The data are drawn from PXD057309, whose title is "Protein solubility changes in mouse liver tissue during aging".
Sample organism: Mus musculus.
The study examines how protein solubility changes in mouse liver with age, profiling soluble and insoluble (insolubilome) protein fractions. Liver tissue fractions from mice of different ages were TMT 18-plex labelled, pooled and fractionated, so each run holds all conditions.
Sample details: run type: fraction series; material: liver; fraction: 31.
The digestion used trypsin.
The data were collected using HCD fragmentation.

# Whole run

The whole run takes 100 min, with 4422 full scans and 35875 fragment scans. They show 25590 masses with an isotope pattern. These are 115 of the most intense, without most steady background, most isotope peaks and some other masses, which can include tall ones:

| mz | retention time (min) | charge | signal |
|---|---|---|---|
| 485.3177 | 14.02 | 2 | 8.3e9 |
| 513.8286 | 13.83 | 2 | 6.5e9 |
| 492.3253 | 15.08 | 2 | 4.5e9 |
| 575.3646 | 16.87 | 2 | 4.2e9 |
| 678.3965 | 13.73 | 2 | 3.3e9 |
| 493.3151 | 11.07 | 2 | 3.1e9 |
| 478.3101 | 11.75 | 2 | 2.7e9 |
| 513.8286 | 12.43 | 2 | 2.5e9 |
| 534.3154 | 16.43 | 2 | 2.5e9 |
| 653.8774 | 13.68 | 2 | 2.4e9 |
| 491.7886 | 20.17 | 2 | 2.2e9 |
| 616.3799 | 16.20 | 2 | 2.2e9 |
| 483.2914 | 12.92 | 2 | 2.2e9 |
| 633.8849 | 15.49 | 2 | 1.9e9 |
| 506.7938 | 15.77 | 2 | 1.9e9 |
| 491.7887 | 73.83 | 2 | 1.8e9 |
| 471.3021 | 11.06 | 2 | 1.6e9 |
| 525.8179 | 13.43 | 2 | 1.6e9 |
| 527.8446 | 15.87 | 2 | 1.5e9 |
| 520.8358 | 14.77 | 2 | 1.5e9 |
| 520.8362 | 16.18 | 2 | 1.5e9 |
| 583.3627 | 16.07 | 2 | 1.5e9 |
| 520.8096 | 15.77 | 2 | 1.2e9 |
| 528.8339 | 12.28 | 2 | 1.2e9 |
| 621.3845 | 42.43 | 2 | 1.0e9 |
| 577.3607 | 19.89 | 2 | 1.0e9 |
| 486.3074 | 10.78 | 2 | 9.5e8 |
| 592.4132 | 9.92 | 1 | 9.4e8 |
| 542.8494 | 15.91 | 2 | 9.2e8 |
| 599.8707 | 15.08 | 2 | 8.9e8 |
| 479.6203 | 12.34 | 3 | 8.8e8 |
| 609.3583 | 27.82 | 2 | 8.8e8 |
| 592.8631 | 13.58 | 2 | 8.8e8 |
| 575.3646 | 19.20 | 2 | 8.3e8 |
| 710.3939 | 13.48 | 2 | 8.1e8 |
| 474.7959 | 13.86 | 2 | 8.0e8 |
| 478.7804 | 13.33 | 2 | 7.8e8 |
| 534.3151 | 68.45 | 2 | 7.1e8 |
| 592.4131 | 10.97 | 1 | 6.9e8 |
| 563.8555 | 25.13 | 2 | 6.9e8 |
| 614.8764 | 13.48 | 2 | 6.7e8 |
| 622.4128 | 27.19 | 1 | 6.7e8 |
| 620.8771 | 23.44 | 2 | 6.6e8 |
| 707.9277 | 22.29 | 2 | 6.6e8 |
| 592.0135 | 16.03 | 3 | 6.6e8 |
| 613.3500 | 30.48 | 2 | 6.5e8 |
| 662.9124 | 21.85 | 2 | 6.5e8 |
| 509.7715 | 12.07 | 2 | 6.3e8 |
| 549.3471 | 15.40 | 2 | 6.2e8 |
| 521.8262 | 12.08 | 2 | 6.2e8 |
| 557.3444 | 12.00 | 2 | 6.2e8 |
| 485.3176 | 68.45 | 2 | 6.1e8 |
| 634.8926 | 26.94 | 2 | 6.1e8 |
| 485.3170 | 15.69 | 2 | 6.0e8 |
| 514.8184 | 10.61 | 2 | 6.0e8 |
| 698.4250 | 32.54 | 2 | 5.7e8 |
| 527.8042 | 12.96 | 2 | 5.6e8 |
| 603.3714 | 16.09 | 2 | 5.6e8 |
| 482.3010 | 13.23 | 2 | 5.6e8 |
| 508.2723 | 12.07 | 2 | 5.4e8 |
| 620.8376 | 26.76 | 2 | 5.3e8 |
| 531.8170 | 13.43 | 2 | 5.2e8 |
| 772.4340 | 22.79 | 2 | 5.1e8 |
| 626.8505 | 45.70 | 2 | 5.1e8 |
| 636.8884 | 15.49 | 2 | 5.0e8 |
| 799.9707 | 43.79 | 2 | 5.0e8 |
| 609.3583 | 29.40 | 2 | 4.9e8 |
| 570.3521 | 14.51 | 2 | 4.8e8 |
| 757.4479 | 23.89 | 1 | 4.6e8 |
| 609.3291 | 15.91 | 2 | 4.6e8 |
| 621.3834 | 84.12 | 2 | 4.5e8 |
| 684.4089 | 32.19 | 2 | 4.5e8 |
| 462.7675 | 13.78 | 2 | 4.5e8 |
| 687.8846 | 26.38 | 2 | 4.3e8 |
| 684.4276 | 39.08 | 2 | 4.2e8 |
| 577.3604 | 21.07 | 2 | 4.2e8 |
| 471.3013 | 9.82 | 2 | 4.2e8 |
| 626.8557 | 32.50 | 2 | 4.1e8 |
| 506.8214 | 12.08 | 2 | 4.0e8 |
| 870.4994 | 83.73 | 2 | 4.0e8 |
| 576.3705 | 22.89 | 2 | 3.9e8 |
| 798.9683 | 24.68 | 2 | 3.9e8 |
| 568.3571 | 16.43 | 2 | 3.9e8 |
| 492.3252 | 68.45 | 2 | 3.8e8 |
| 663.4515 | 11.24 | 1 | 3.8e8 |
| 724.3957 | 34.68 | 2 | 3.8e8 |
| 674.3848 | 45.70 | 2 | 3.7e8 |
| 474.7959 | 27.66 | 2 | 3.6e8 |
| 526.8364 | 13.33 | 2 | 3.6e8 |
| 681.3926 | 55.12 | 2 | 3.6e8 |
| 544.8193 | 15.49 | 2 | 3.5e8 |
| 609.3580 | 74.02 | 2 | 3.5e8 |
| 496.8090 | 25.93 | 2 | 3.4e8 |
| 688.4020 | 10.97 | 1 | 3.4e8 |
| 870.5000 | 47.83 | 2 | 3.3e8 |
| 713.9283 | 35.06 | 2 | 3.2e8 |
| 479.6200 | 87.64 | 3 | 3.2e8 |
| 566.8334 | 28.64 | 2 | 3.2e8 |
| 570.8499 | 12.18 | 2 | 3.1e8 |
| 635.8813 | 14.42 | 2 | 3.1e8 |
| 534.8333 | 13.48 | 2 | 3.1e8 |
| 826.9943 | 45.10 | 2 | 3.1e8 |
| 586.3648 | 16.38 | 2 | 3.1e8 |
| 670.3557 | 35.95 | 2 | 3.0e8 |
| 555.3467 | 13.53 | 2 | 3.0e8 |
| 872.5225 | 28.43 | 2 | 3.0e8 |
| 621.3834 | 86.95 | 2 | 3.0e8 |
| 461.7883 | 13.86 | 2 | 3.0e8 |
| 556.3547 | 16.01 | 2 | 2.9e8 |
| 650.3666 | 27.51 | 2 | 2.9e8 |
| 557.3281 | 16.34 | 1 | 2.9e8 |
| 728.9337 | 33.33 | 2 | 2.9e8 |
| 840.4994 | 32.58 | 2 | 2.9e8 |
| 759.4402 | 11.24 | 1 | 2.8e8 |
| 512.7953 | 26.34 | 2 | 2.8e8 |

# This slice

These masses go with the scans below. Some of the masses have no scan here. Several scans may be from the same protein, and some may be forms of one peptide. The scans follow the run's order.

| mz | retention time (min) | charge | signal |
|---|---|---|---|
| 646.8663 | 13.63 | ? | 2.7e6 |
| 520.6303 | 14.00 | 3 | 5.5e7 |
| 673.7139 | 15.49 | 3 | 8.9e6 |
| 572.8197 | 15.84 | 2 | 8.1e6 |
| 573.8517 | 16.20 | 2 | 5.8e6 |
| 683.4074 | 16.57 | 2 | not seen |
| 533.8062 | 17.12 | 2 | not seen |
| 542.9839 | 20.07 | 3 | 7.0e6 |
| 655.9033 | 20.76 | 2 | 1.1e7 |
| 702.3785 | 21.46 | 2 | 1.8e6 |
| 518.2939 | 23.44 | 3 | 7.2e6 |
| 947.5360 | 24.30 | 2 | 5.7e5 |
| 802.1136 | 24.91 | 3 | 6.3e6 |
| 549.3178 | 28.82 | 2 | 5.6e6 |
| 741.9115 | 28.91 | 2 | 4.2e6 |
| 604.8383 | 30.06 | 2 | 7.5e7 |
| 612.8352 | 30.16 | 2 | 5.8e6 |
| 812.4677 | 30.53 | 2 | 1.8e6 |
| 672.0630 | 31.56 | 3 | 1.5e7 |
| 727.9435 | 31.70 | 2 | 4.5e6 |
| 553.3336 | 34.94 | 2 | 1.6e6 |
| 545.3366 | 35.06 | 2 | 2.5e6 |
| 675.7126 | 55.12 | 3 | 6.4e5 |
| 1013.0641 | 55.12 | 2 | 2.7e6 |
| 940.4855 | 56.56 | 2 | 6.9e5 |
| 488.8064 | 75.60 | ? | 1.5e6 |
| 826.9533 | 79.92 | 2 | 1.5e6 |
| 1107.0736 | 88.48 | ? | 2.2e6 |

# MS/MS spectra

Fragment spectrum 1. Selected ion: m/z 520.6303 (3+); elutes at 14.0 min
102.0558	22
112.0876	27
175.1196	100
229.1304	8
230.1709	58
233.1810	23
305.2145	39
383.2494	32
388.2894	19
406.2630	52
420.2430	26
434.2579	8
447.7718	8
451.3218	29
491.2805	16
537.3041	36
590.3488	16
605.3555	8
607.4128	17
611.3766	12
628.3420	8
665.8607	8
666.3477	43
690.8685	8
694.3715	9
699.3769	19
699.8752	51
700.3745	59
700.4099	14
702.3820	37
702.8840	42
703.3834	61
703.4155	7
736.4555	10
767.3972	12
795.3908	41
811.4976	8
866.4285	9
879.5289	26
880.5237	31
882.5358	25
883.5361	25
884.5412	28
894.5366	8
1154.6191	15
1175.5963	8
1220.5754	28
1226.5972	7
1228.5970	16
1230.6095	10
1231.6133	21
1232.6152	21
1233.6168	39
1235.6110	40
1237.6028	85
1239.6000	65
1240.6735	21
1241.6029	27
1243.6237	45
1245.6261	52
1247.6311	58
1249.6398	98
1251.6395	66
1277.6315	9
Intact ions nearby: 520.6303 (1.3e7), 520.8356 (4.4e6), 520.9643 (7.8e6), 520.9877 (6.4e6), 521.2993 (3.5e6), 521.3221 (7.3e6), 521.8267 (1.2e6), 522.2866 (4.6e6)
Peptide call: [+304.2071]-TMEEASK[+304.2071]R
Estimated probability: 99%
Lower-ranked matches: n/a
Protein: Glycylpeptide N-tetradecanoyltransferase 1 (Nmt1, O70310)
Assigned peaks:
* 175.1196 = y1
* 383.2494 = y4++
* 894.5366 = y5
* 447.7718 = y5++
* 1154.6191 = y7
* 406.2630 = b1
* 537.3041 = b2
* 666.3477 = b3
* 795.3908 = b4
* 866.4285 = b5
* 767.3972 = a4
* 102.0558 = immonium E
* 112.0876 = immonium R-NH3
* 305.2145 = tag ion

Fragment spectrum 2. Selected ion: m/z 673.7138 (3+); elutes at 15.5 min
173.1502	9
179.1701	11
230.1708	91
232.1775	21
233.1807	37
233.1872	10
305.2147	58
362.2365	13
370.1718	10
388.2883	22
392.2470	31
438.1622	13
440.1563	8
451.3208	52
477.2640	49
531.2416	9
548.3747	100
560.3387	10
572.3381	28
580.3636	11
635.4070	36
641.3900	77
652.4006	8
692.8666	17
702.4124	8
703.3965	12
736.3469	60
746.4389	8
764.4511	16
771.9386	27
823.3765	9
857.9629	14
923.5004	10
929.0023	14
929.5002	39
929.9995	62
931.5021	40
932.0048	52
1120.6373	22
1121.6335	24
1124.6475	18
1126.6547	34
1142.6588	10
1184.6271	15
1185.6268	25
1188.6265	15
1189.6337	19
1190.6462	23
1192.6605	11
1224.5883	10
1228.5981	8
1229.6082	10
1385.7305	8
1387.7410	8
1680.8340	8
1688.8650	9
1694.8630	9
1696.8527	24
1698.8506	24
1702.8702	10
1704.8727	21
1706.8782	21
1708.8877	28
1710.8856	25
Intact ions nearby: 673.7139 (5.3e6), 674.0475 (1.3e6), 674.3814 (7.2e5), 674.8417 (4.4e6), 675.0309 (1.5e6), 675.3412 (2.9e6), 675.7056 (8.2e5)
Peptide call: [+304.2071]-GDGSDSK[+304.2071]ESPK[+304.2071]
Estimated probability: 99%
Lower-ranked matches: n/a
Protein: La-related protein 1 (Larp1, Q6ZQ58)
Assigned peaks:
* 451.3208 = y1
* 548.3747 = y2
* 635.4070 = y3
* 764.4511 = y4
* 771.9386 = y9++
* 362.2365 = b1
* 477.2640 = b2
* 736.3469 = b5
* 823.3765 = b6
* 692.8666 = b8++
* 746.4389 = y4-H2O
* 305.2147 = tag ion

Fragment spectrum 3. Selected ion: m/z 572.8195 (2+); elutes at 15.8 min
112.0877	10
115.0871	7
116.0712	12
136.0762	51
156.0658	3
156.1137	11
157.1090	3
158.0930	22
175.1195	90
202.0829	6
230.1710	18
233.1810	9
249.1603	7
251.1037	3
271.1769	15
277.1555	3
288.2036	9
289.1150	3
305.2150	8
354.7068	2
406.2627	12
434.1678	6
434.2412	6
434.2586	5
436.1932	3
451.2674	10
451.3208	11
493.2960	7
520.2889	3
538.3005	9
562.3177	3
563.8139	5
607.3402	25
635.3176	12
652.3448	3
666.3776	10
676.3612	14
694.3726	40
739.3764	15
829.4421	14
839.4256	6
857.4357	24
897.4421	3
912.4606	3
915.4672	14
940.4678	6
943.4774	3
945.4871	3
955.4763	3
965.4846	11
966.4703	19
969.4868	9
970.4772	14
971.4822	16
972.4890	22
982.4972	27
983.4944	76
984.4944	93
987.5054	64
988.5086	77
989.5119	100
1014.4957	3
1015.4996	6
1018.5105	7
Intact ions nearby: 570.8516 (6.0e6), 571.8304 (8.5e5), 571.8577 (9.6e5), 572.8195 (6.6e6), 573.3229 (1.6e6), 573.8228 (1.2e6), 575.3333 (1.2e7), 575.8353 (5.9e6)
Peptide call: [+304.2071]-TSNSYLR
Estimated probability: 99%
Lower-ranked matches: n/a
Protein: AP-1 complex subunit gamma-1 (Ap1g1, P22892)
Assigned peaks:
* 175.1195 = y1
* 288.2036 = y2
* 451.2674 = y3
* 538.3005 = y4
* 652.3448 = y5
* 739.3764 = y6
* 406.2627 = b1
* 493.2960 = b2
* 607.3402 = b3
* 694.3726 = b4
* 857.4357 = b5
* 157.1090 = y1-H2O
* 158.0930 = y1-NH3
* 271.1769 = y2-NH3
* 434.2412 = y3-NH3
* 520.2889 = y4-H2O
* 635.3176 = y5-NH3
* 676.3612 = b4-H2O
* 839.4256 = b5-H2O
* 666.3776 = a4
* 829.4421 = a5
* 563.8139 = prec-H2O++
* 289.1150 = internal SNS
* 112.0877 = immonium R-NH3
* 136.0762 = immonium Y
* 305.2150 = tag ion

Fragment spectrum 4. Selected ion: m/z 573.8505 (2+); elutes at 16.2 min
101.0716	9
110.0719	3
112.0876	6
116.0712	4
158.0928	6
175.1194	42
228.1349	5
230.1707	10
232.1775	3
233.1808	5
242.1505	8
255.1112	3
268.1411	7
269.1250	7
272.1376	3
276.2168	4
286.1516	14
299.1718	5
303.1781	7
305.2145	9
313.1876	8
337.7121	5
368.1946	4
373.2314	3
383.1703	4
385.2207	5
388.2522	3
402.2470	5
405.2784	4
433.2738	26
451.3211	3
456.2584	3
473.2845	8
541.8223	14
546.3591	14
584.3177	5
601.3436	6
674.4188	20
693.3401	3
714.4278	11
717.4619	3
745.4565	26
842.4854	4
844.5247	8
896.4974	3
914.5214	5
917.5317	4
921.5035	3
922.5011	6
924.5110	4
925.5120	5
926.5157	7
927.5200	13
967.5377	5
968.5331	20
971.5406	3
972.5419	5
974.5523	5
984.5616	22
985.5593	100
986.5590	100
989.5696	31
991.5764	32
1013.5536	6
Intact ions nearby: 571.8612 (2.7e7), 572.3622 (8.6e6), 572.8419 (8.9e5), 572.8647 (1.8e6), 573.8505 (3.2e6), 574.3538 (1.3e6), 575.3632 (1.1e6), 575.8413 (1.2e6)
Peptide call: [+304.2071]-QLQAVQR
Estimated probability: 99%
Lower-ranked matches: n/a
Protein: Serine/threonine-protein kinase TAO2 (Taok2, Q6ZQ29)
Assigned peaks:
* 175.1194 = y1
* 303.1781 = y2
* 402.2470 = y3
* 473.2845 = y4
* 601.3436 = y5
* 714.4278 = y6
* 433.2738 = b1
* 546.3591 = b2
* 674.4188 = b3
* 745.4565 = b4
* 844.5247 = b5
* 158.0928 = y1-NH3
* 286.1516 = y2-NH3
* 385.2207 = y3-NH3
* 456.2584 = y4-NH3
* 584.3177 = y5-NH3
* 405.2784 = a1
* 717.4619 = a4
* 299.1718 = internal QAV
* 313.1876 = internal LQA
* 101.0716 = immonium Q
* 112.0876 = immonium R-NH3
* 305.2145 = tag ion

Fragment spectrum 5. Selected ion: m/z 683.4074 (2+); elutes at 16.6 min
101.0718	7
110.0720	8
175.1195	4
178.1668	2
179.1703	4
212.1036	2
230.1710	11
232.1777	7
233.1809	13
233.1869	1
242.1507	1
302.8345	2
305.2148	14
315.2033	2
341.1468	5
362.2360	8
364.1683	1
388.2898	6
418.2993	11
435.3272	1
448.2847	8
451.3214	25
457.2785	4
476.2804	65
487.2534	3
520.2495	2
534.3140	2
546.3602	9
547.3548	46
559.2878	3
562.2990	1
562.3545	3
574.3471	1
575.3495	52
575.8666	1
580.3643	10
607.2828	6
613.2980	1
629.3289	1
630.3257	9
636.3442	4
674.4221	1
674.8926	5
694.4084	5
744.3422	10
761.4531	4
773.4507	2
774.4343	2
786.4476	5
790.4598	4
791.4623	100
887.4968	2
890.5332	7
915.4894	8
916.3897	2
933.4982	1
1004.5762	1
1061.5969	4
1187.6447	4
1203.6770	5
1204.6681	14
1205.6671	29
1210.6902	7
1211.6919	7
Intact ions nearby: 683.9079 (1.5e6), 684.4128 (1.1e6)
Peptide call: [+304.2071]-GNVPNEK[+304.2071]
Estimated probability: 99%
Lower-ranked matches: n/a
Protein: Protein ITPRID2 (Itprid2, Q922B9)
Assigned peaks:
* 451.3214 = y1
* 580.3643 = y2
* 694.4084 = y3
* 791.4623 = y4
* 890.5332 = y5
* 1004.5762 = y6
* 362.2360 = b1
* 476.2804 = b2
* 575.3495 = b3
* 786.4476 = b5
* 915.4894 = b6
* 562.3545 = y2-H2O
* 773.4507 = y4-H2O
* 774.4343 = y4-NH3
* 448.2847 = a2
* 547.3548 = a3
* 887.4968 = a6
* 674.8926 = prec-NH3++
* 212.1036 = internal PN
* 341.1468 = internal PNE
* 305.2148 = tag ion

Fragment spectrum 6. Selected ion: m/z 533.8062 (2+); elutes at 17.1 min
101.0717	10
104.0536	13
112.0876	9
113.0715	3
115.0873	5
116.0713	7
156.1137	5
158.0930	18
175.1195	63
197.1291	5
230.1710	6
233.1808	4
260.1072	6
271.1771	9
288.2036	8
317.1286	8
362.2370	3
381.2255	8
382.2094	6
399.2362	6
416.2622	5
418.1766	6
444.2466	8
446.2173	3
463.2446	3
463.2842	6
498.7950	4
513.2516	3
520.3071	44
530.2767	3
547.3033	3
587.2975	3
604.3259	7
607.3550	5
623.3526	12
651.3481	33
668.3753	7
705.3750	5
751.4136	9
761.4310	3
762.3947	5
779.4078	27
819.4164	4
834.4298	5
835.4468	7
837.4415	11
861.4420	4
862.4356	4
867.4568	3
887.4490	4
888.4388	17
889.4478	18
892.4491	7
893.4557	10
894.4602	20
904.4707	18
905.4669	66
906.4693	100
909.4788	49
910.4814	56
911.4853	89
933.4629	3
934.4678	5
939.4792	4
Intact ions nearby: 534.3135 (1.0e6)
Peptide call: [+304.2071]-GTGMQIR
Estimated probability: 99%
Lower-ranked matches: n/a
Protein: DnaJ homolog subfamily A member 1 (Dnaja1, P63037)
Assigned peaks:
* 175.1195 = y1
* 288.2036 = y2
* 416.2622 = y3
* 547.3033 = y4
* 604.3259 = y5
* 705.3750 = y6
* 362.2370 = b1
* 463.2842 = b2
* 520.3071 = b3
* 651.3481 = b4
* 779.4078 = b5
* 158.0930 = y1-NH3
* 271.1771 = y2-NH3
* 399.2362 = y3-NH3
* 530.2767 = y4-NH3
* 587.2975 = y5-NH3
* 623.3526 = a4
* 751.4136 = a5
* 317.1286 = internal GMQ
* 418.1766 = internal TGMQ
* 101.0717 = immonium Q
* 104.0536 = immonium M
* 112.0876 = immonium R-NH3

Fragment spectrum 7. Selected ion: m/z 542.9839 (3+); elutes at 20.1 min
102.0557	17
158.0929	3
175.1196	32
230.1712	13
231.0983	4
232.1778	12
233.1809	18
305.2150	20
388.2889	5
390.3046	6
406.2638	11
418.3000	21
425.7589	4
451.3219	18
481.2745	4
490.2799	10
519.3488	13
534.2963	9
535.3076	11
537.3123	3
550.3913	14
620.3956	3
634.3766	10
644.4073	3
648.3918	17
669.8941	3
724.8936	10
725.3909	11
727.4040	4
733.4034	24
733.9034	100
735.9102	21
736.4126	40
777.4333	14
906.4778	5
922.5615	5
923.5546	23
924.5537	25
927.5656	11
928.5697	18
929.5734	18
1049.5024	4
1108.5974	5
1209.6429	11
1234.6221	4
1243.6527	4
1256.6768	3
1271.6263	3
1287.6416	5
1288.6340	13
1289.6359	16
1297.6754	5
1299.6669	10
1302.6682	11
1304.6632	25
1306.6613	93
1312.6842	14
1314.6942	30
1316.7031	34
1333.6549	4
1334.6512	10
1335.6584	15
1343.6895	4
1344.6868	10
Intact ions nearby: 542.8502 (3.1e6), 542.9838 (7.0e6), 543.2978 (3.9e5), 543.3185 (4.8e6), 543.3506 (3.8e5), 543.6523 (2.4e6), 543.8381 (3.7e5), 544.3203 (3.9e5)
Peptide call: [+304.2071]-LTEEEK[+304.2071]NR
Estimated probability: 99%
Lower-ranked matches: n/a
Protein: Alpha-S2-casein (CSN1S2, P02663, Bos taurus), a common contaminant
Assigned peaks:
* 175.1196 = y1
* 425.7589 = y4++
* 490.2799 = y5++
* 1108.5974 = y6
* 1209.6429 = y7
* 418.3000 = b1
* 519.3488 = b2
* 648.3918 = b3
* 777.4333 = b4
* 906.4778 = b5
* 669.8941 = b6++
* 158.0929 = y1-NH3
* 481.2745 = y5-H2O++
* 390.3046 = a1
* 620.3956 = a3
* 537.3123 = prec-NH3+++
* 102.0557 = immonium E
* 305.2150 = tag ion

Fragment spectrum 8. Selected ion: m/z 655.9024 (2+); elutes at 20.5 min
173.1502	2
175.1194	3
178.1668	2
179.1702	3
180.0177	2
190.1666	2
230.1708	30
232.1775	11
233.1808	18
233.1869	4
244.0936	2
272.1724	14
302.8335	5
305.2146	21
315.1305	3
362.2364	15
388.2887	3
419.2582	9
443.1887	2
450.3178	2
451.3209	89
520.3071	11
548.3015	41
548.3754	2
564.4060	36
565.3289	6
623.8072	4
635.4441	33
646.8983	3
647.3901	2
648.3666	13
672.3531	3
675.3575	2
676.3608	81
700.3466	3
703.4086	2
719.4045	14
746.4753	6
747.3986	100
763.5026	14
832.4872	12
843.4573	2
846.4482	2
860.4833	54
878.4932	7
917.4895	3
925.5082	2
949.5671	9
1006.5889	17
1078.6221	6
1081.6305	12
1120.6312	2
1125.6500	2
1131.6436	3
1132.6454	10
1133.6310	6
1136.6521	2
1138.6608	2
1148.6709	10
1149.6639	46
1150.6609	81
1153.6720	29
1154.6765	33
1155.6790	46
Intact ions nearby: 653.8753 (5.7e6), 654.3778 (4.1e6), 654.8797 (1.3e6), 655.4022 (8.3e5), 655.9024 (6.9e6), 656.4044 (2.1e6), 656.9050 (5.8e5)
Peptide call: [+304.2071]-GGEQAIK[+304.2071]
Estimated probability: 99%
Lower-ranked matches: n/a
Protein: DnaJ homolog subfamily A member 1 (Dnaja1, P63037) (or a close relative)
Assigned peaks:
* 451.3209 = y1
* 564.4060 = y2
* 635.4441 = y3
* 763.5026 = y4
* 949.5671 = y6
* 362.2364 = b1
* 419.2582 = b2
* 548.3015 = b3
* 676.3608 = b4
* 747.3986 = b5
* 860.4833 = b6
* 746.4753 = y4-NH3
* 843.4573 = b6-NH3
* 520.3071 = a3
* 648.3666 = a4
* 719.4045 = a5
* 832.4872 = a6
* 646.8983 = prec-H2O++
* 647.3901 = prec-NH3++
* 315.1305 = internal GEQ
* 305.2146 = tag ion

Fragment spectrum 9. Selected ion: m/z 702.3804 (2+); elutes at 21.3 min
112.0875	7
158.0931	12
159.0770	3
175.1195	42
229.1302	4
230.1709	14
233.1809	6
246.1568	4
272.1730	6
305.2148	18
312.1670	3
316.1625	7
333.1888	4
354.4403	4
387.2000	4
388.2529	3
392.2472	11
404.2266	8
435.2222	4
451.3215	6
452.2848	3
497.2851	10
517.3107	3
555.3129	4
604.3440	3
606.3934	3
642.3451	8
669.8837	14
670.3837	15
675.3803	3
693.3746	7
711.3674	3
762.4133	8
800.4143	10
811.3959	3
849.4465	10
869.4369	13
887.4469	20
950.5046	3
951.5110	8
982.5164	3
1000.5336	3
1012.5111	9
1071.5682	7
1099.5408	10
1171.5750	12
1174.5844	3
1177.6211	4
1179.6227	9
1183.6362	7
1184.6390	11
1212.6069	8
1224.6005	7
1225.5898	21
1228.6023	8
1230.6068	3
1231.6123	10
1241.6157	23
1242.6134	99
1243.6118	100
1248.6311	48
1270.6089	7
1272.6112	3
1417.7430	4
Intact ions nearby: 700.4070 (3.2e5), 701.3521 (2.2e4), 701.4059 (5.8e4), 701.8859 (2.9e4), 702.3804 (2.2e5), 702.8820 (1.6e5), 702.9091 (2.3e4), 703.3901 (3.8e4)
Peptide call: [+304.2071]-SYSSASLASAR
Estimated probability: 99%
Lower-ranked matches: n/a
Protein: UPF0688 protein C1orf174 homolog (Q80WR5)
Assigned peaks:
* 175.1195 = y1
* 246.1568 = y2
* 333.1888 = y3
* 404.2266 = y4
* 517.3107 = y5
* 604.3440 = y6
* 675.3803 = y7
* 762.4133 = y8
* 849.4465 = y9
* 1012.5111 = y10
* 392.2472 = b1
* 555.3129 = b2
* 642.3451 = b3
* 800.4143 = b5
* 887.4469 = b6
* 1000.5336 = b7
* 1071.5682 = b8
* 158.0931 = y1-NH3
* 229.1302 = y2-NH3
* 316.1625 = y3-NH3
* 387.2000 = y4-NH3
* 711.3674 = b4-H2O
* 869.4369 = b6-H2O
* 982.5164 = b7-H2O
* 693.3746 = prec-H2O++
* 112.0875 = immonium R-NH3
* 305.2148 = tag ion

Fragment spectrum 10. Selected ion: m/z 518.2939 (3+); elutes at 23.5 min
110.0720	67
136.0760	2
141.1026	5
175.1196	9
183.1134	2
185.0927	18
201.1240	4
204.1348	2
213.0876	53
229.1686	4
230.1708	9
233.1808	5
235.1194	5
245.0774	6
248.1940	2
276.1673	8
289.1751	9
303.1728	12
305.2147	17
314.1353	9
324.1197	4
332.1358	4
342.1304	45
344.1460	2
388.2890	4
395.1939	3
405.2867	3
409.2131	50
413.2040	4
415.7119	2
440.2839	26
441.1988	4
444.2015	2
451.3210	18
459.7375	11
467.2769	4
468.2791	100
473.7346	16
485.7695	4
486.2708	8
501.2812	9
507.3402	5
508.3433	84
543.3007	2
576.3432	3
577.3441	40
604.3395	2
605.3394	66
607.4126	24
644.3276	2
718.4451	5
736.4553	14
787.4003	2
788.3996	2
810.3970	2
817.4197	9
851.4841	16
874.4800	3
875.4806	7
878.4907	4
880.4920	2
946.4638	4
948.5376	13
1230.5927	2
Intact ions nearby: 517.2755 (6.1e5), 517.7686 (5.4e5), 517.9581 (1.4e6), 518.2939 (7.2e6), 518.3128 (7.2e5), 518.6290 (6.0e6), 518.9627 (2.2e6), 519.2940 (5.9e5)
Peptide call: [+304.2071]-YHPDEVGK[+304.2071]
Estimated probability: 99%
Lower-ranked matches: n/a
Protein: Serrate RNA effector molecule homolog (Srrt, Q99MR6)
Assigned peaks:
* 451.3210 = y1
* 508.3433 = y2
* 607.4126 = y3
* 736.4553 = y4
* 851.4841 = y5
* 948.5376 = y6
* 543.3007 = y7++
* 468.2791 = b1
* 605.3394 = b2
* 303.1728 = b2++
* 817.4197 = b4
* 409.2131 = b4++
* 946.4638 = b5
* 473.7346 = b5++
* 718.4451 = y4-H2O
* 440.2839 = a1
* 577.3441 = a2
* 185.0927 = internal PD-CO
* 213.0876 = internal PD
* 235.1194 = internal HP
* 245.0774 = internal DE
* 324.1197 = internal PDE-H2O
* 342.1304 = internal PDE
* 344.1460 = internal DEV
* 441.1988 = internal PDEV
* 110.0720 = immonium H
* 136.0760 = immonium Y
* 305.2147 = tag ion

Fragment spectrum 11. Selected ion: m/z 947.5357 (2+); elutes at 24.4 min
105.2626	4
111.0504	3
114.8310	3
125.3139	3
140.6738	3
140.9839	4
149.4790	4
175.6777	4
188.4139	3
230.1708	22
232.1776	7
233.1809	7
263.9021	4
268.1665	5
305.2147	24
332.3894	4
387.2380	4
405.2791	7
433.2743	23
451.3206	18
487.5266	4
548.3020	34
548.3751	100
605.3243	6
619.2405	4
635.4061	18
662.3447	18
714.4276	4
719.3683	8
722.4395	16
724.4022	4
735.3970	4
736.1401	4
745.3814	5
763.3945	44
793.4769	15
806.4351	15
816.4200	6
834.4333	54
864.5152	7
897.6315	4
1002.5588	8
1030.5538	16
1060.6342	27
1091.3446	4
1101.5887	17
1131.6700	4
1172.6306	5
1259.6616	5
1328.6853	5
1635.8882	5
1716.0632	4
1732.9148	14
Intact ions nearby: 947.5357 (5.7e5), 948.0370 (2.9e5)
Peptide call: [+304.2071]-QDGGTAPVAASSPK[+304.2071]
Estimated probability: 99%
Lower-ranked matches: n/a
Protein: RNA-binding protein 15 (Rbm15, Q0VBL3)
Assigned peaks:
* 451.3206 = y1
* 548.3751 = y2
* 635.4061 = y3
* 722.4395 = y4
* 793.4769 = y5
* 864.5152 = y6
* 1060.6342 = y8
* 1131.6700 = y9
* 433.2743 = b1
* 548.3020 = b2
* 605.3243 = b3
* 662.3447 = b4
* 763.3945 = b5
* 834.4333 = b6
* 1030.5538 = b8
* 1101.5887 = b9
* 1172.6306 = b10
* 1259.6616 = b11
* 745.3814 = b5-H2O
* 816.4200 = b6-H2O
* 1328.6853 = b12-H2O
* 405.2791 = a1
* 735.3970 = a5
* 806.4351 = a6
* 1002.5588 = a8
* 268.1665 = internal APV
* 305.2147 = tag ion

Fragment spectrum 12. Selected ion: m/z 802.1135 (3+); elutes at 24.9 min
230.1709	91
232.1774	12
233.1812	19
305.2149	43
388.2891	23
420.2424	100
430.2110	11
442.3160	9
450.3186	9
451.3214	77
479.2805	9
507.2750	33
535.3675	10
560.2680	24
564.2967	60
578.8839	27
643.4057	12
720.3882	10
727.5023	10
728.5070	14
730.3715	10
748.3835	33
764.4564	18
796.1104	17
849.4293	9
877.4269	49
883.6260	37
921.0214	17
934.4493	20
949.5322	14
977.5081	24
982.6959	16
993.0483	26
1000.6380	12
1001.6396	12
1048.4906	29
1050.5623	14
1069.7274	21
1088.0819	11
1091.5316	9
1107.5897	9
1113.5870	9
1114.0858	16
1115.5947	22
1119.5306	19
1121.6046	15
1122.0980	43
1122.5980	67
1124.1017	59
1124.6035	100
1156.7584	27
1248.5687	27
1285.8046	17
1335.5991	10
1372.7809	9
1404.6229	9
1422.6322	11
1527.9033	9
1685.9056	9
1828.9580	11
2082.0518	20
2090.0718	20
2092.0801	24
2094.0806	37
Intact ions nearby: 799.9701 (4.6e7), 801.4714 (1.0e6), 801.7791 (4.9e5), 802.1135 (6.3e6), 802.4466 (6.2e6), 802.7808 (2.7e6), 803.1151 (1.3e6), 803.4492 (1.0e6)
Peptide call: [+304.2071]-DSGPSEGNAESSVK[+304.2071]K[+304.2071]
Estimated probability: 99%
Lower-ranked matches: n/a
Protein: TBC1 domain family member 8B (Tbc1d8b, A3KGB4)
Assigned peaks:
* 451.3214 = y1
* 883.6260 = y2
* 442.3160 = y2++
* 982.6959 = y3
* 1069.7274 = y4
* 535.3675 = y4++
* 1156.7584 = y5
* 578.8839 = y5++
* 1285.8046 = y6
* 643.4057 = y6++
* 1527.9033 = y9
* 764.4564 = y9++
* 921.0214 = y12++
* 949.5322 = y13++
* 993.0483 = y14++
* 420.2424 = b1
* 507.2750 = b2
* 564.2967 = b3
* 748.3835 = b5
* 877.4269 = b6
* 934.4493 = b7
* 1048.4906 = b8
* 1119.5306 = b9
* 1248.5687 = b10
* 1335.5991 = b11
* 1422.6322 = b12
* 977.5081 = b14++
* 730.3715 = b5-H2O
* 1404.6229 = b12-H2O
* 479.2805 = a2
* 720.3882 = a5
* 849.4293 = a6
* 1091.5316 = a9
* 796.1104 = prec-H2O+++
* 305.2149 = tag ion

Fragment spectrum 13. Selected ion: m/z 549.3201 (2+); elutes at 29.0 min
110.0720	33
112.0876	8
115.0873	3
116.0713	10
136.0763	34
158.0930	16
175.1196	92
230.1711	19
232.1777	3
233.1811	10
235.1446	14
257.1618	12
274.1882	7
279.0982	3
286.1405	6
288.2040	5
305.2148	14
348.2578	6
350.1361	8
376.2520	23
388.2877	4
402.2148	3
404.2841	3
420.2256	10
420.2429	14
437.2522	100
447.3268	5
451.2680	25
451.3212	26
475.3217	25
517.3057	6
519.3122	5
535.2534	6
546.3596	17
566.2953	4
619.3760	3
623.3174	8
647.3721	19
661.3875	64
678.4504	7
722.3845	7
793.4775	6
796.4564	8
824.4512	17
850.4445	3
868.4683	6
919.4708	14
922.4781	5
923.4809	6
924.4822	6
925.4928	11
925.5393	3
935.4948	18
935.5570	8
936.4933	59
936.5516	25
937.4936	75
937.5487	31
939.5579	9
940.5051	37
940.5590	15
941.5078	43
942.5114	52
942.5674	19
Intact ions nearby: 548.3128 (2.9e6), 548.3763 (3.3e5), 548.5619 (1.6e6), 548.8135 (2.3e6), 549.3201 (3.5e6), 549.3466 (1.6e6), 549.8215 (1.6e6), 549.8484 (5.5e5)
Peptide call: [+304.2071]-AVADYVR
Estimated probability: 99%
Lower-ranked matches: n/a
Protein: Constitutive coactivator of PPAR-gamma-like protein 1 (FAM120A, Q6A0A9)
Assigned peaks:
* 175.1196 = y1
* 274.1882 = y2
* 437.2522 = y3
* 623.3174 = y5
* 722.3845 = y6
* 376.2520 = b1
* 475.3217 = b2
* 546.3596 = b3
* 661.3875 = b4
* 824.4512 = b5
* 158.0930 = y1-NH3
* 257.1618 = y2-NH3
* 420.2256 = y3-NH3
* 535.2534 = y4-NH3
* 348.2578 = a1
* 447.3268 = a2
* 796.4564 = a5
* 286.1405 = internal VAD
* 350.1361 = internal ADY
* 112.0876 = immonium R-NH3
* 136.0763 = immonium Y
* 305.2148 = tag ion

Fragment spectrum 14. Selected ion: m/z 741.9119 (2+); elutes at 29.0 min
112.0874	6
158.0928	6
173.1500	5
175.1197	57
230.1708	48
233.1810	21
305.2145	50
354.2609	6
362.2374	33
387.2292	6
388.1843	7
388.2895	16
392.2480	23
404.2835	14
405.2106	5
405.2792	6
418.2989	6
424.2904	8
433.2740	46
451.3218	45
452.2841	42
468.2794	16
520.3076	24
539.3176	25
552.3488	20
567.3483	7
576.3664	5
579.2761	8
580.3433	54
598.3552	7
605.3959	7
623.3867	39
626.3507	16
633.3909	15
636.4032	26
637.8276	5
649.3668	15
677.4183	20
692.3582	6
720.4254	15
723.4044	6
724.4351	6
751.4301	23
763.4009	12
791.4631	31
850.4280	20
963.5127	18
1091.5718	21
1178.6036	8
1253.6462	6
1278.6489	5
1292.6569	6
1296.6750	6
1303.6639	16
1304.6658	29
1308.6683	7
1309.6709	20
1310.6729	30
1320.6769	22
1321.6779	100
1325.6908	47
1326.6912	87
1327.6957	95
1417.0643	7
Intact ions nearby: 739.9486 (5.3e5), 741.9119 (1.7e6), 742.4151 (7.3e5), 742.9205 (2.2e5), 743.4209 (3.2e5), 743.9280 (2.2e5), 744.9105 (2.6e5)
Peptide call: [+304.2071]-SQISALSSTER
Estimated probability: 99%
Lower-ranked matches: n/a
Protein: Macoilin (Maco1, Q7TQE6)
Assigned peaks:
* 175.1197 = y1
* 405.2106 = y3
* 579.2761 = y5
* 692.3582 = y6
* 763.4009 = y7
* 850.4280 = y8
* 963.5127 = y9
* 1091.5718 = y10
* 392.2480 = b1
* 520.3076 = b2
* 633.3909 = b3
* 720.4254 = b4
* 791.4631 = b5
* 158.0928 = y1-NH3
* 388.1843 = y3-NH3
* 605.3959 = a3
* 112.0874 = immonium R-NH3
* 305.2145 = tag ion

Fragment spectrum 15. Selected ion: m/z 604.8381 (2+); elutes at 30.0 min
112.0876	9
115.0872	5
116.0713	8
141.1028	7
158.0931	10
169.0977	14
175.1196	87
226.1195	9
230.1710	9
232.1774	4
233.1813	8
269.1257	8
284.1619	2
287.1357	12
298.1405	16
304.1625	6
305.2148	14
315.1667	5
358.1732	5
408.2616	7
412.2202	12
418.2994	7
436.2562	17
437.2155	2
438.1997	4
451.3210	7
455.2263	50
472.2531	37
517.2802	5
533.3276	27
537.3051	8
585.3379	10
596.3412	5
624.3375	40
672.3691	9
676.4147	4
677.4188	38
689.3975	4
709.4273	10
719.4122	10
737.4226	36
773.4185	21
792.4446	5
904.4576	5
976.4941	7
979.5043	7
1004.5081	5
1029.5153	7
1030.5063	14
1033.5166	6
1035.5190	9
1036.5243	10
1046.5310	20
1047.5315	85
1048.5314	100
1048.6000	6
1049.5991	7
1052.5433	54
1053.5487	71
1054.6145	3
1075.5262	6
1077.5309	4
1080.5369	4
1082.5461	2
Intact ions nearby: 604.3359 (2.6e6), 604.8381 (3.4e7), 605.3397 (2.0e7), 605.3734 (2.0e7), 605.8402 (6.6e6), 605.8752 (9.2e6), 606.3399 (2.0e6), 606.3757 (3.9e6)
Peptide call: [+304.2071]-MTSLPAER
Estimated probability: 99%
Lower-ranked matches: n/a
Protein: Glycylpeptide N-tetradecanoyltransferase 1 (Nmt1, O70310)
Assigned peaks:
* 175.1196 = y1
* 304.1625 = y2
* 472.2531 = y4
* 585.3379 = y5
* 672.3691 = y6
* 773.4185 = y7
* 436.2562 = b1
* 537.3051 = b2
* 624.3375 = b3
* 737.4226 = b4
* 158.0931 = y1-NH3
* 287.1357 = y2-NH3
* 358.1732 = y3-NH3
* 455.2263 = y4-NH3
* 719.4122 = b4-H2O
* 408.2616 = a1
* 596.3412 = a3
* 709.4273 = a4
* 298.1405 = internal PAE
* 112.0876 = immonium R-NH3
* 305.2148 = tag ion

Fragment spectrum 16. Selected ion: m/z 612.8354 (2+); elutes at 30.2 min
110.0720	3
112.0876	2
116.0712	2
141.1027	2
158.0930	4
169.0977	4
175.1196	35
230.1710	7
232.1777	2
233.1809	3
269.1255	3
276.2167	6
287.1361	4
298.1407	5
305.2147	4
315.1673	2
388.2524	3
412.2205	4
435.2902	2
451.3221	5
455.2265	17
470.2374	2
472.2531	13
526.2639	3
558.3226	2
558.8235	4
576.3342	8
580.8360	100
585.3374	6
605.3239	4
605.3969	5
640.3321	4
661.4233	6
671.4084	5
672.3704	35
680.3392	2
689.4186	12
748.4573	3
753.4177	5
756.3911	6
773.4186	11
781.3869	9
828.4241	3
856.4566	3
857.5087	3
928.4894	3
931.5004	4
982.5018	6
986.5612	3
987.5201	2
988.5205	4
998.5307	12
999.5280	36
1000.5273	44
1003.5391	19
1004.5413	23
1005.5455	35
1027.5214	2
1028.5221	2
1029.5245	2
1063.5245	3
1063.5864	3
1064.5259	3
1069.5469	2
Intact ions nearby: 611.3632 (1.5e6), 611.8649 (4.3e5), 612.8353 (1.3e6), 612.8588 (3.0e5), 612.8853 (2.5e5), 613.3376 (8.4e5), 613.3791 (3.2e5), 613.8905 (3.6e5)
Against scan 15, this peptide measures about 15.99 Da heavier. Recurring here: that scan's y1, y4, y5, y6 and y7. Moved by the same mass: scan 15's b3 to 640.3321, b4 to 753.4177.
Peptide call: [+304.2071]-M[+15.9949]TSLPAER
Estimated probability: 99%
Lower-ranked matches: n/a
Protein: Glycylpeptide N-tetradecanoyltransferase 1 (Nmt1, O70310)
Assigned peaks:
* 175.1196 = y1
* 472.2531 = y4
* 585.3374 = y5
* 672.3704 = y6
* 773.4186 = y7
* 640.3321 = b3
* 753.4177 = b4
* 158.0930 = y1-NH3
* 287.1361 = y2-NH3
* 455.2265 = y4-NH3
* 756.3911 = y7-NH3
* 576.3342 = b3-CH4SO
* 689.4186 = b4-CH4SO
* 857.5087 = b6-CH4SO
* 580.8360 = prec-CH4SO++
* 298.1407 = internal PAE
* 112.0876 = immonium R-NH3
* 305.2147 = tag ion

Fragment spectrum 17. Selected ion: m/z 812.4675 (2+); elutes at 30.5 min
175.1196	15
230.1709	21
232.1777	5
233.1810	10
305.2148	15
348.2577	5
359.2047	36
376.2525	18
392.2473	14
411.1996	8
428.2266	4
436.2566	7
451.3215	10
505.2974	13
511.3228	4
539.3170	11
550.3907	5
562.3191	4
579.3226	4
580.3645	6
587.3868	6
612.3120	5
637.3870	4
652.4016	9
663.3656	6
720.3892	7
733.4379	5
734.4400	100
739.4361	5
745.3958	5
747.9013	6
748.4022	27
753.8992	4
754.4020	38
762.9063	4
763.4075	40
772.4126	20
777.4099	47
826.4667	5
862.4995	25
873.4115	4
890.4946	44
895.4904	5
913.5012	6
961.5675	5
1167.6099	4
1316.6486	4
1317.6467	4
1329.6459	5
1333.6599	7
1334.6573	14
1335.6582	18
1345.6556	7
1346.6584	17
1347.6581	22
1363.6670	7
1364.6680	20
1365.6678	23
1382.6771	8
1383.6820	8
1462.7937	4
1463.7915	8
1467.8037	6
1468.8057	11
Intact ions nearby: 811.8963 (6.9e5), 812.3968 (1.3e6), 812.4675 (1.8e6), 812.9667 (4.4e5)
Peptide call: [+304.2071]-AEGTGGIPGK[+304.2071]E
Estimated probability: 99%
Lower-ranked matches: n/a
Protein: Shieldin complex subunit 2 (Shld2, Q3UEN2)
Assigned peaks:
* 580.3645 = y2
* 637.3870 = y3
* 734.4400 = y4
* 961.5675 = y7
* 376.2525 = b1
* 505.2974 = b2
* 562.3191 = b3
* 663.3656 = b4
* 720.3892 = b5
* 777.4099 = b6
* 890.4946 = b7
* 348.2577 = a1
* 862.4995 = a7
* 587.3868 = internal PGK[+304.2071]
* 305.2148 = tag ion

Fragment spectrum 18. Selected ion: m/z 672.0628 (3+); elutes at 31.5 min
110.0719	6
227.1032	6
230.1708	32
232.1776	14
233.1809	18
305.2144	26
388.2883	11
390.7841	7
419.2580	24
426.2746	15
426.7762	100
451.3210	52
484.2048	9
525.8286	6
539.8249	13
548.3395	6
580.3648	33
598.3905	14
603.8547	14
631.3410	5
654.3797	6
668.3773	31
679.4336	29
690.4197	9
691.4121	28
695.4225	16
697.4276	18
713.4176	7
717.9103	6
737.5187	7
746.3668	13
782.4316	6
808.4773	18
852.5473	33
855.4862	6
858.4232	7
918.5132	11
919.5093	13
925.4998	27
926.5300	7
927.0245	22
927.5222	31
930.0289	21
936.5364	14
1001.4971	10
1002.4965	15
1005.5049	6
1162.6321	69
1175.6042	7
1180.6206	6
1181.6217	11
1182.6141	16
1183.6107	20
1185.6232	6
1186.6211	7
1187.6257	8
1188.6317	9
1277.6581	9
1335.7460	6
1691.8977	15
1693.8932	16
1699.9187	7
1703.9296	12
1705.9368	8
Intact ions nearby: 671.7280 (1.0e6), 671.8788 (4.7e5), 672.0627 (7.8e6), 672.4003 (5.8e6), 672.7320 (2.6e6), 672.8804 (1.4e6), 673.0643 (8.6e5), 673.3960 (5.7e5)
Peptide call: [+304.2071]-K[+304.2071]DPEQEVEK[+304.2071]
Estimated probability: 99%
Lower-ranked matches: n/a
Protein: Serrate RNA effector molecule homolog (Srrt, Q99MR6)
Assigned peaks:
* 451.3210 = y1
* 580.3648 = y2
* 679.4336 = y3
* 808.4773 = y4
* 936.5364 = y5
* 1162.6321 = y7
* 1277.6581 = y8
* 737.5187 = b1
* 852.5473 = b2
* 426.7762 = b2++
* 539.8249 = b4++
* 603.8547 = b5++
* 1335.7460 = b6
* 668.3773 = b6++
* 717.9103 = b7++
* 782.4316 = b8++
* 919.5093 = y5-NH3
* 227.1032 = internal PE
* 484.2048 = internal PEQE
* 305.2144 = tag ion

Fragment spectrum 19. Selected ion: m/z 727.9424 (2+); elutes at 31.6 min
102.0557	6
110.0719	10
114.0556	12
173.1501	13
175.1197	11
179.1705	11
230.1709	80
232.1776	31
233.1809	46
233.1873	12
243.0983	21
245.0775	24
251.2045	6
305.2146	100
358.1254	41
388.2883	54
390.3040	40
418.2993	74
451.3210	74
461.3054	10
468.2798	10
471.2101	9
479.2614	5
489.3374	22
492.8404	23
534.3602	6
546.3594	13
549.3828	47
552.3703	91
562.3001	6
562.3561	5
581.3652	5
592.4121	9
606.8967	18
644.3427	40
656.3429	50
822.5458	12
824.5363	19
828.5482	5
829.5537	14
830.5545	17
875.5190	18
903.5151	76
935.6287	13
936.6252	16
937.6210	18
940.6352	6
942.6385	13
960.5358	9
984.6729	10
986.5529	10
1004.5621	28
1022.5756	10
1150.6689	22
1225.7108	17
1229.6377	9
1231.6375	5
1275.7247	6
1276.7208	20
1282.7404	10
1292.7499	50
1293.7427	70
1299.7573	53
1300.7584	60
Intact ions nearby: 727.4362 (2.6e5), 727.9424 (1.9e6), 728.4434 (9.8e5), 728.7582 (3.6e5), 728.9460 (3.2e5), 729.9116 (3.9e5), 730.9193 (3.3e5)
Peptide call: [+42.0106]-AEDIK[+304.2071]TK[+304.2071]
Estimated probability: 99%
Lower-ranked matches: n/a
Protein: Cytochrome c oxidase subunit 6B1 (Cox6b1, P56391)
Assigned peaks:
* 451.3210 = y1
* 552.3703 = y2
* 984.6729 = y3
* 549.3828 = y4++
* 606.8967 = y5++
* 114.0556 = b1
* 243.0983 = b2
* 358.1254 = b3
* 471.2101 = b4
* 903.5151 = b5
* 1004.5621 = b6
* 534.3602 = y2-H2O
* 986.5529 = b6-H2O
* 875.5190 = a5
* 102.0557 = immonium E
* 305.2146 = tag ion

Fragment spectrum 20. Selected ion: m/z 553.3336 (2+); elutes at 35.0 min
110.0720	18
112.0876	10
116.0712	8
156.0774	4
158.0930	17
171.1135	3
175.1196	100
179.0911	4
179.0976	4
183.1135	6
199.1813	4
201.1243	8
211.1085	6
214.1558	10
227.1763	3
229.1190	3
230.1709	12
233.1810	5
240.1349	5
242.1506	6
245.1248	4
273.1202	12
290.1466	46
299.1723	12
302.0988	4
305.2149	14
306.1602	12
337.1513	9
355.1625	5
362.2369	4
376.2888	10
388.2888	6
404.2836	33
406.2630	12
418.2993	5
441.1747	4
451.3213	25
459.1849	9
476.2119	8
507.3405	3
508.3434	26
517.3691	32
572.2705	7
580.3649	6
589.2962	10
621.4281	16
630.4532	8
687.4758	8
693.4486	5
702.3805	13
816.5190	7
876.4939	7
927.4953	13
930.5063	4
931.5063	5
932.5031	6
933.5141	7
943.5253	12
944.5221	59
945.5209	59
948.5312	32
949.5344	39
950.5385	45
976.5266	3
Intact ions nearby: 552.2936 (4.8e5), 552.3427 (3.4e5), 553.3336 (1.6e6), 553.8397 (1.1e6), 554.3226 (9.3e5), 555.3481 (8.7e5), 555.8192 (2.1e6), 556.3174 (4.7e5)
Peptide call: [+304.2071]-VILGEDR
Estimated probability: 99%
Lower-ranked matches: n/a
Protein: Transcription elongation factor SPT5 (Supt5h, O55201)
Assigned peaks:
* 175.1196 = y1
* 290.1466 = y2
* 476.2119 = y4
* 589.2962 = y5
* 702.3805 = y6
* 404.2836 = b1
* 517.3691 = b2
* 630.4532 = b3
* 687.4758 = b4
* 816.5190 = b5
* 158.0930 = y1-NH3
* 273.1202 = y2-NH3
* 459.1849 = y4-NH3
* 572.2705 = y5-NH3
* 376.2888 = a1
* 302.0988 = internal GED
* 112.0876 = immonium R-NH3
* 305.2149 = tag ion

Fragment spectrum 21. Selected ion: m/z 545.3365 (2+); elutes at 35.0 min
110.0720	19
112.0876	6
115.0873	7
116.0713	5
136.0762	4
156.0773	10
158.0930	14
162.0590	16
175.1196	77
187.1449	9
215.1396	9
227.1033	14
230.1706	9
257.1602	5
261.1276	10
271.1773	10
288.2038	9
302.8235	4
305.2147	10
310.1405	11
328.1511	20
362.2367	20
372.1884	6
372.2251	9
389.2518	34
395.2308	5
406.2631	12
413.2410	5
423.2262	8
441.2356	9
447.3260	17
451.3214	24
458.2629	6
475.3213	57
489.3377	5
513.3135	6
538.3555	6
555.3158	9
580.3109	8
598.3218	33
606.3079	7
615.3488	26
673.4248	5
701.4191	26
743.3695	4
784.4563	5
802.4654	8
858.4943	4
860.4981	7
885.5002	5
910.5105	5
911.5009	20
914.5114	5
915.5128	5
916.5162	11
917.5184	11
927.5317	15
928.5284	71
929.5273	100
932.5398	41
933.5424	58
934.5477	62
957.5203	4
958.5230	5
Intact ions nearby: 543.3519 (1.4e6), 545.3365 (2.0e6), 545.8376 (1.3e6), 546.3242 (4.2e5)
Peptide call: [+304.2071]-GIPETLR
Estimated probability: 98%
Lower-ranked matches: n/a
Protein: TBC1 domain family member 8B (Tbc1d8b, A3KGB4)
Assigned peaks:
* 175.1196 = y1
* 288.2038 = y2
* 389.2518 = y3
* 615.3488 = y5
* 362.2367 = b1
* 475.3213 = b2
* 701.4191 = b4
* 802.4654 = b5
* 158.0930 = y1-NH3
* 271.1773 = y2-NH3
* 372.2251 = y3-NH3
* 598.3218 = y5-NH3
* 784.4563 = b5-H2O
* 447.3260 = a2
* 673.4248 = a4
* 310.1405 = internal PET-H2O
* 328.1511 = internal PET
* 441.2356 = internal IPET
* 112.0876 = immonium R-NH3
* 305.2147 = tag ion

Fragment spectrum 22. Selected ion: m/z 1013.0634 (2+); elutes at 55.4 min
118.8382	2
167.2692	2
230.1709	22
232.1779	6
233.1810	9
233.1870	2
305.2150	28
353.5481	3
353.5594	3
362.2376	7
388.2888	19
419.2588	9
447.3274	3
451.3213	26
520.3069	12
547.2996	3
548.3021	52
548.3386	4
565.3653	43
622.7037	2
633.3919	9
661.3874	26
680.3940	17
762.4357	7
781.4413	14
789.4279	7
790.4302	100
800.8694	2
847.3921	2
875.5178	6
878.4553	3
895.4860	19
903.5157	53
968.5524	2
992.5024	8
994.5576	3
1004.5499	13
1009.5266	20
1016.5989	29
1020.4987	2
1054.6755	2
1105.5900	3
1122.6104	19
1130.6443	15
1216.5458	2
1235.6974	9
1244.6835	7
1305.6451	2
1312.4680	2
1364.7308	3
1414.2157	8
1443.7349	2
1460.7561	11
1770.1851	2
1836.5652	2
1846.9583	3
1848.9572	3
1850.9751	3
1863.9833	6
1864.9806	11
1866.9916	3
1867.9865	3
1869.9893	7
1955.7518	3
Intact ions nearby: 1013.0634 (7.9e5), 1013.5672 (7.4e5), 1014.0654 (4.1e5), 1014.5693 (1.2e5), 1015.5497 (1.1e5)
Peptide call: [+304.2071]-GGEIEILNNTDNK[+304.2071]
Estimated probability: 99%
Lower-ranked matches: n/a
Protein: Ras GTPase-activating-like protein IQGAP2 (Iqgap2, Q3UQ44)
Assigned peaks:
* 451.3213 = y1
* 565.3653 = y2
* 680.3940 = y3
* 781.4413 = y4
* 895.4860 = y5
* 1009.5266 = y6
* 1122.6104 = y7
* 1235.6974 = y8
* 1364.7308 = y9
* 362.2376 = b1
* 419.2588 = b2
* 548.3021 = b3
* 661.3874 = b4
* 790.4302 = b5
* 903.5157 = b6
* 1016.5989 = b7
* 1130.6443 = b8
* 1244.6835 = b9
* 1460.7561 = b11
* 548.3386 = y2-NH3
* 878.4553 = y5-NH3
* 992.5024 = y6-NH3
* 1105.5900 = y7-NH3
* 1443.7349 = b11-NH3
* 520.3069 = a3
* 633.3919 = a4
* 762.4357 = a5
* 875.5178 = a6
* 1004.5499 = prec-NH3++
* 305.2150 = tag ion

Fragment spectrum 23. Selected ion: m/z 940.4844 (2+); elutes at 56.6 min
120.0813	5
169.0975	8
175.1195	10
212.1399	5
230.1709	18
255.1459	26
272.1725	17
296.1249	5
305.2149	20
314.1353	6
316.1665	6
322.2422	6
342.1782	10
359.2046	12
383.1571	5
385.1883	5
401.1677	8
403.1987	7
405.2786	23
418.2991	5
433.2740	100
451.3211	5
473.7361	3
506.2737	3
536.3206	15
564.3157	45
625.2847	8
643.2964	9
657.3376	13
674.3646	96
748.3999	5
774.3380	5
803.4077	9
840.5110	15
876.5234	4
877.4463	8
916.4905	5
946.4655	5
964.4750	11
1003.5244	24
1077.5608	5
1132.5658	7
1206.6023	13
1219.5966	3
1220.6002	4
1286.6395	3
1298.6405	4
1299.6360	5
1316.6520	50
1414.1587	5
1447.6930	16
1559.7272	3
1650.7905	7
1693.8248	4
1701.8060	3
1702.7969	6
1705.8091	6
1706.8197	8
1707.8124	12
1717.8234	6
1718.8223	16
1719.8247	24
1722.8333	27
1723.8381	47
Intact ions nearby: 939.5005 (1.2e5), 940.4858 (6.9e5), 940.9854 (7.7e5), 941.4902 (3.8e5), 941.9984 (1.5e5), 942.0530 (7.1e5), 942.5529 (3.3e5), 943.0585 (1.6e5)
Peptide call: [+304.2071]-QMPSESLEPAFSPR
Estimated probability: 99%
Lower-ranked matches: n/a
Protein: BRISC complex subunit Abraxas 2 (Abraxas2, Q3TCJ1)
Assigned peaks:
* 175.1195 = y1
* 272.1725 = y2
* 359.2046 = y3
* 506.2737 = y4
* 674.3646 = y6
* 803.4077 = y7
* 916.4905 = y8
* 1003.5244 = y9
* 1132.5658 = y10
* 1219.5966 = y11
* 1316.6520 = y12
* 1447.6930 = y13
* 433.2740 = b1
* 564.3157 = b2
* 748.3999 = b4
* 877.4463 = b5
* 964.4750 = b6
* 1077.5608 = b7
* 1206.6023 = b8
* 255.1459 = y2-NH3
* 342.1782 = y3-NH3
* 657.3376 = y6-NH3
* 1298.6405 = y12-H2O
* 1299.6360 = y12-NH3
* 946.4655 = b6-H2O
* 1286.6395 = b9-NH3
* 405.2786 = a1
* 536.3206 = a2
* 169.0975 = internal PA
* 296.1249 = internal PSE-H2O
* 314.1353 = internal PSE
* 316.1665 = internal PAF
* 401.1677 = internal PSES
* 403.1987 = internal PAFS
* 643.2964 = internal PSESLE
* 120.0813 = immonium F
* 305.2149 = tag ion

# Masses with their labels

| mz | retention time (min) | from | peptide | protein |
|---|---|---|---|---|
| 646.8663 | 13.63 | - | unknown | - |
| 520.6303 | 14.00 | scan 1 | [+304.2071]-TMEEASK[+304.2071]R | Nmt1 |
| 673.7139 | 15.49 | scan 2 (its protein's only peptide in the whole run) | [+304.2071]-GDGSDSK[+304.2071]ESPK[+304.2071] | Larp1 (rests on one peptide) |
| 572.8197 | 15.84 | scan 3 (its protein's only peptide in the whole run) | [+304.2071]-TSNSYLR | Ap1g1 (rests on one peptide) |
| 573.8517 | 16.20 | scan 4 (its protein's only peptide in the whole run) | [+304.2071]-QLQAVQR | Taok2 (rests on one peptide) |
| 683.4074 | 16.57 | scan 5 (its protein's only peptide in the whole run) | [+304.2071]-GNVPNEK[+304.2071] | Itprid2 (rests on one peptide) |
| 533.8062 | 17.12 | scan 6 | [+304.2071]-GTGMQIR | Dnaja1 |
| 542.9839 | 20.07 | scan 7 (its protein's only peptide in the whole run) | [+304.2071]-LTEEEK[+304.2071]NR | CSN1S2 of Bos taurus, a contaminant (rests on one peptide) |
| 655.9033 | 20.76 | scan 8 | [+304.2071]-GGEQAIK[+304.2071] | Dnaja1 (or a close relative) |
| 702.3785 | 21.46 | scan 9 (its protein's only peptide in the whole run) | [+304.2071]-SYSSASLASAR | UPF0688 protein C1orf174 homolog (Q80WR5) (rests on one peptide) |
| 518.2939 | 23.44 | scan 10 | [+304.2071]-YHPDEVGK[+304.2071] | Srrt |
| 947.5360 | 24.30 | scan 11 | [+304.2071]-QDGGTAPVAASSPK[+304.2071] | Rbm15 |
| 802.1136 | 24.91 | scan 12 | [+304.2071]-DSGPSEGNAESSVK[+304.2071]K[+304.2071] | Tbc1d8b |
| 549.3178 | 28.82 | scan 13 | [+304.2071]-AVADYVR | FAM120A |
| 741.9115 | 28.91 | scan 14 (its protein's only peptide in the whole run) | [+304.2071]-SQISALSSTER | Maco1 (rests on one peptide) |
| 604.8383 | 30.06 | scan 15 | [+304.2071]-MTSLPAER | Nmt1 |
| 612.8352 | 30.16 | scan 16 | [+304.2071]-M[+15.9949]TSLPAER | Nmt1 |
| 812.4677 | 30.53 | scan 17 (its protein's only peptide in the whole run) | [+304.2071]-AEGTGGIPGK[+304.2071]E | Shld2 (rests on one peptide) |
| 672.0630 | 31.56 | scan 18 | [+304.2071]-K[+304.2071]DPEQEVEK[+304.2071] | Srrt |
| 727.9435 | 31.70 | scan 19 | [+42.0106]-AEDIK[+304.2071]TK[+304.2071] | Cox6b1 |
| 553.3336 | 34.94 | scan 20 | [+304.2071]-VILGEDR | Supt5h |
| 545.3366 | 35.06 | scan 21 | [+304.2071]-GIPETLR | Tbc1d8b |
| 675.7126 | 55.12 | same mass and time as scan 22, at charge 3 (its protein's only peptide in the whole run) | [+304.2071]-GGEIEILNNTDNK[+304.2071] | Iqgap2 (rests on one peptide) |
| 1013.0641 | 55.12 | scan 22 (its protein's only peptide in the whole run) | [+304.2071]-GGEIEILNNTDNK[+304.2071] | Iqgap2 (rests on one peptide) |
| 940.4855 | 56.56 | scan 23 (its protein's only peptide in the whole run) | [+304.2071]-QMPSESLEPAFSPR | Abraxas2 (rests on one peptide) |
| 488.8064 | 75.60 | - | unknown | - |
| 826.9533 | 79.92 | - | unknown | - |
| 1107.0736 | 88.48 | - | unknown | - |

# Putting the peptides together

- Scans 1, 15 and 16: 2 peptides of Glycylpeptide N-tetradecanoyltransferase 1 (Nmt1, O70310). These scans cover residues 81-88 and 108-115 of its 496 residues.
- Scans 6 and 8: 2 peptides of DnaJ homolog subfamily A member 1 (Dnaja1, P63037). These scans cover residues 67-73 and 155-161 of its 397 residues. 1 of the peptides could also come from a close relative.
- Scans 10 and 18: 2 peptides of Serrate RNA effector molecule homolog (Srrt, Q99MR6). These scans cover residues 201-208 and 690-698 of its 875 residues.
- Scans 12 and 21: 2 peptides of TBC1 domain family member 8B (Tbc1d8b, A3KGB4). These scans cover residues 486-492 and 1044-1058 of its 1114 residues.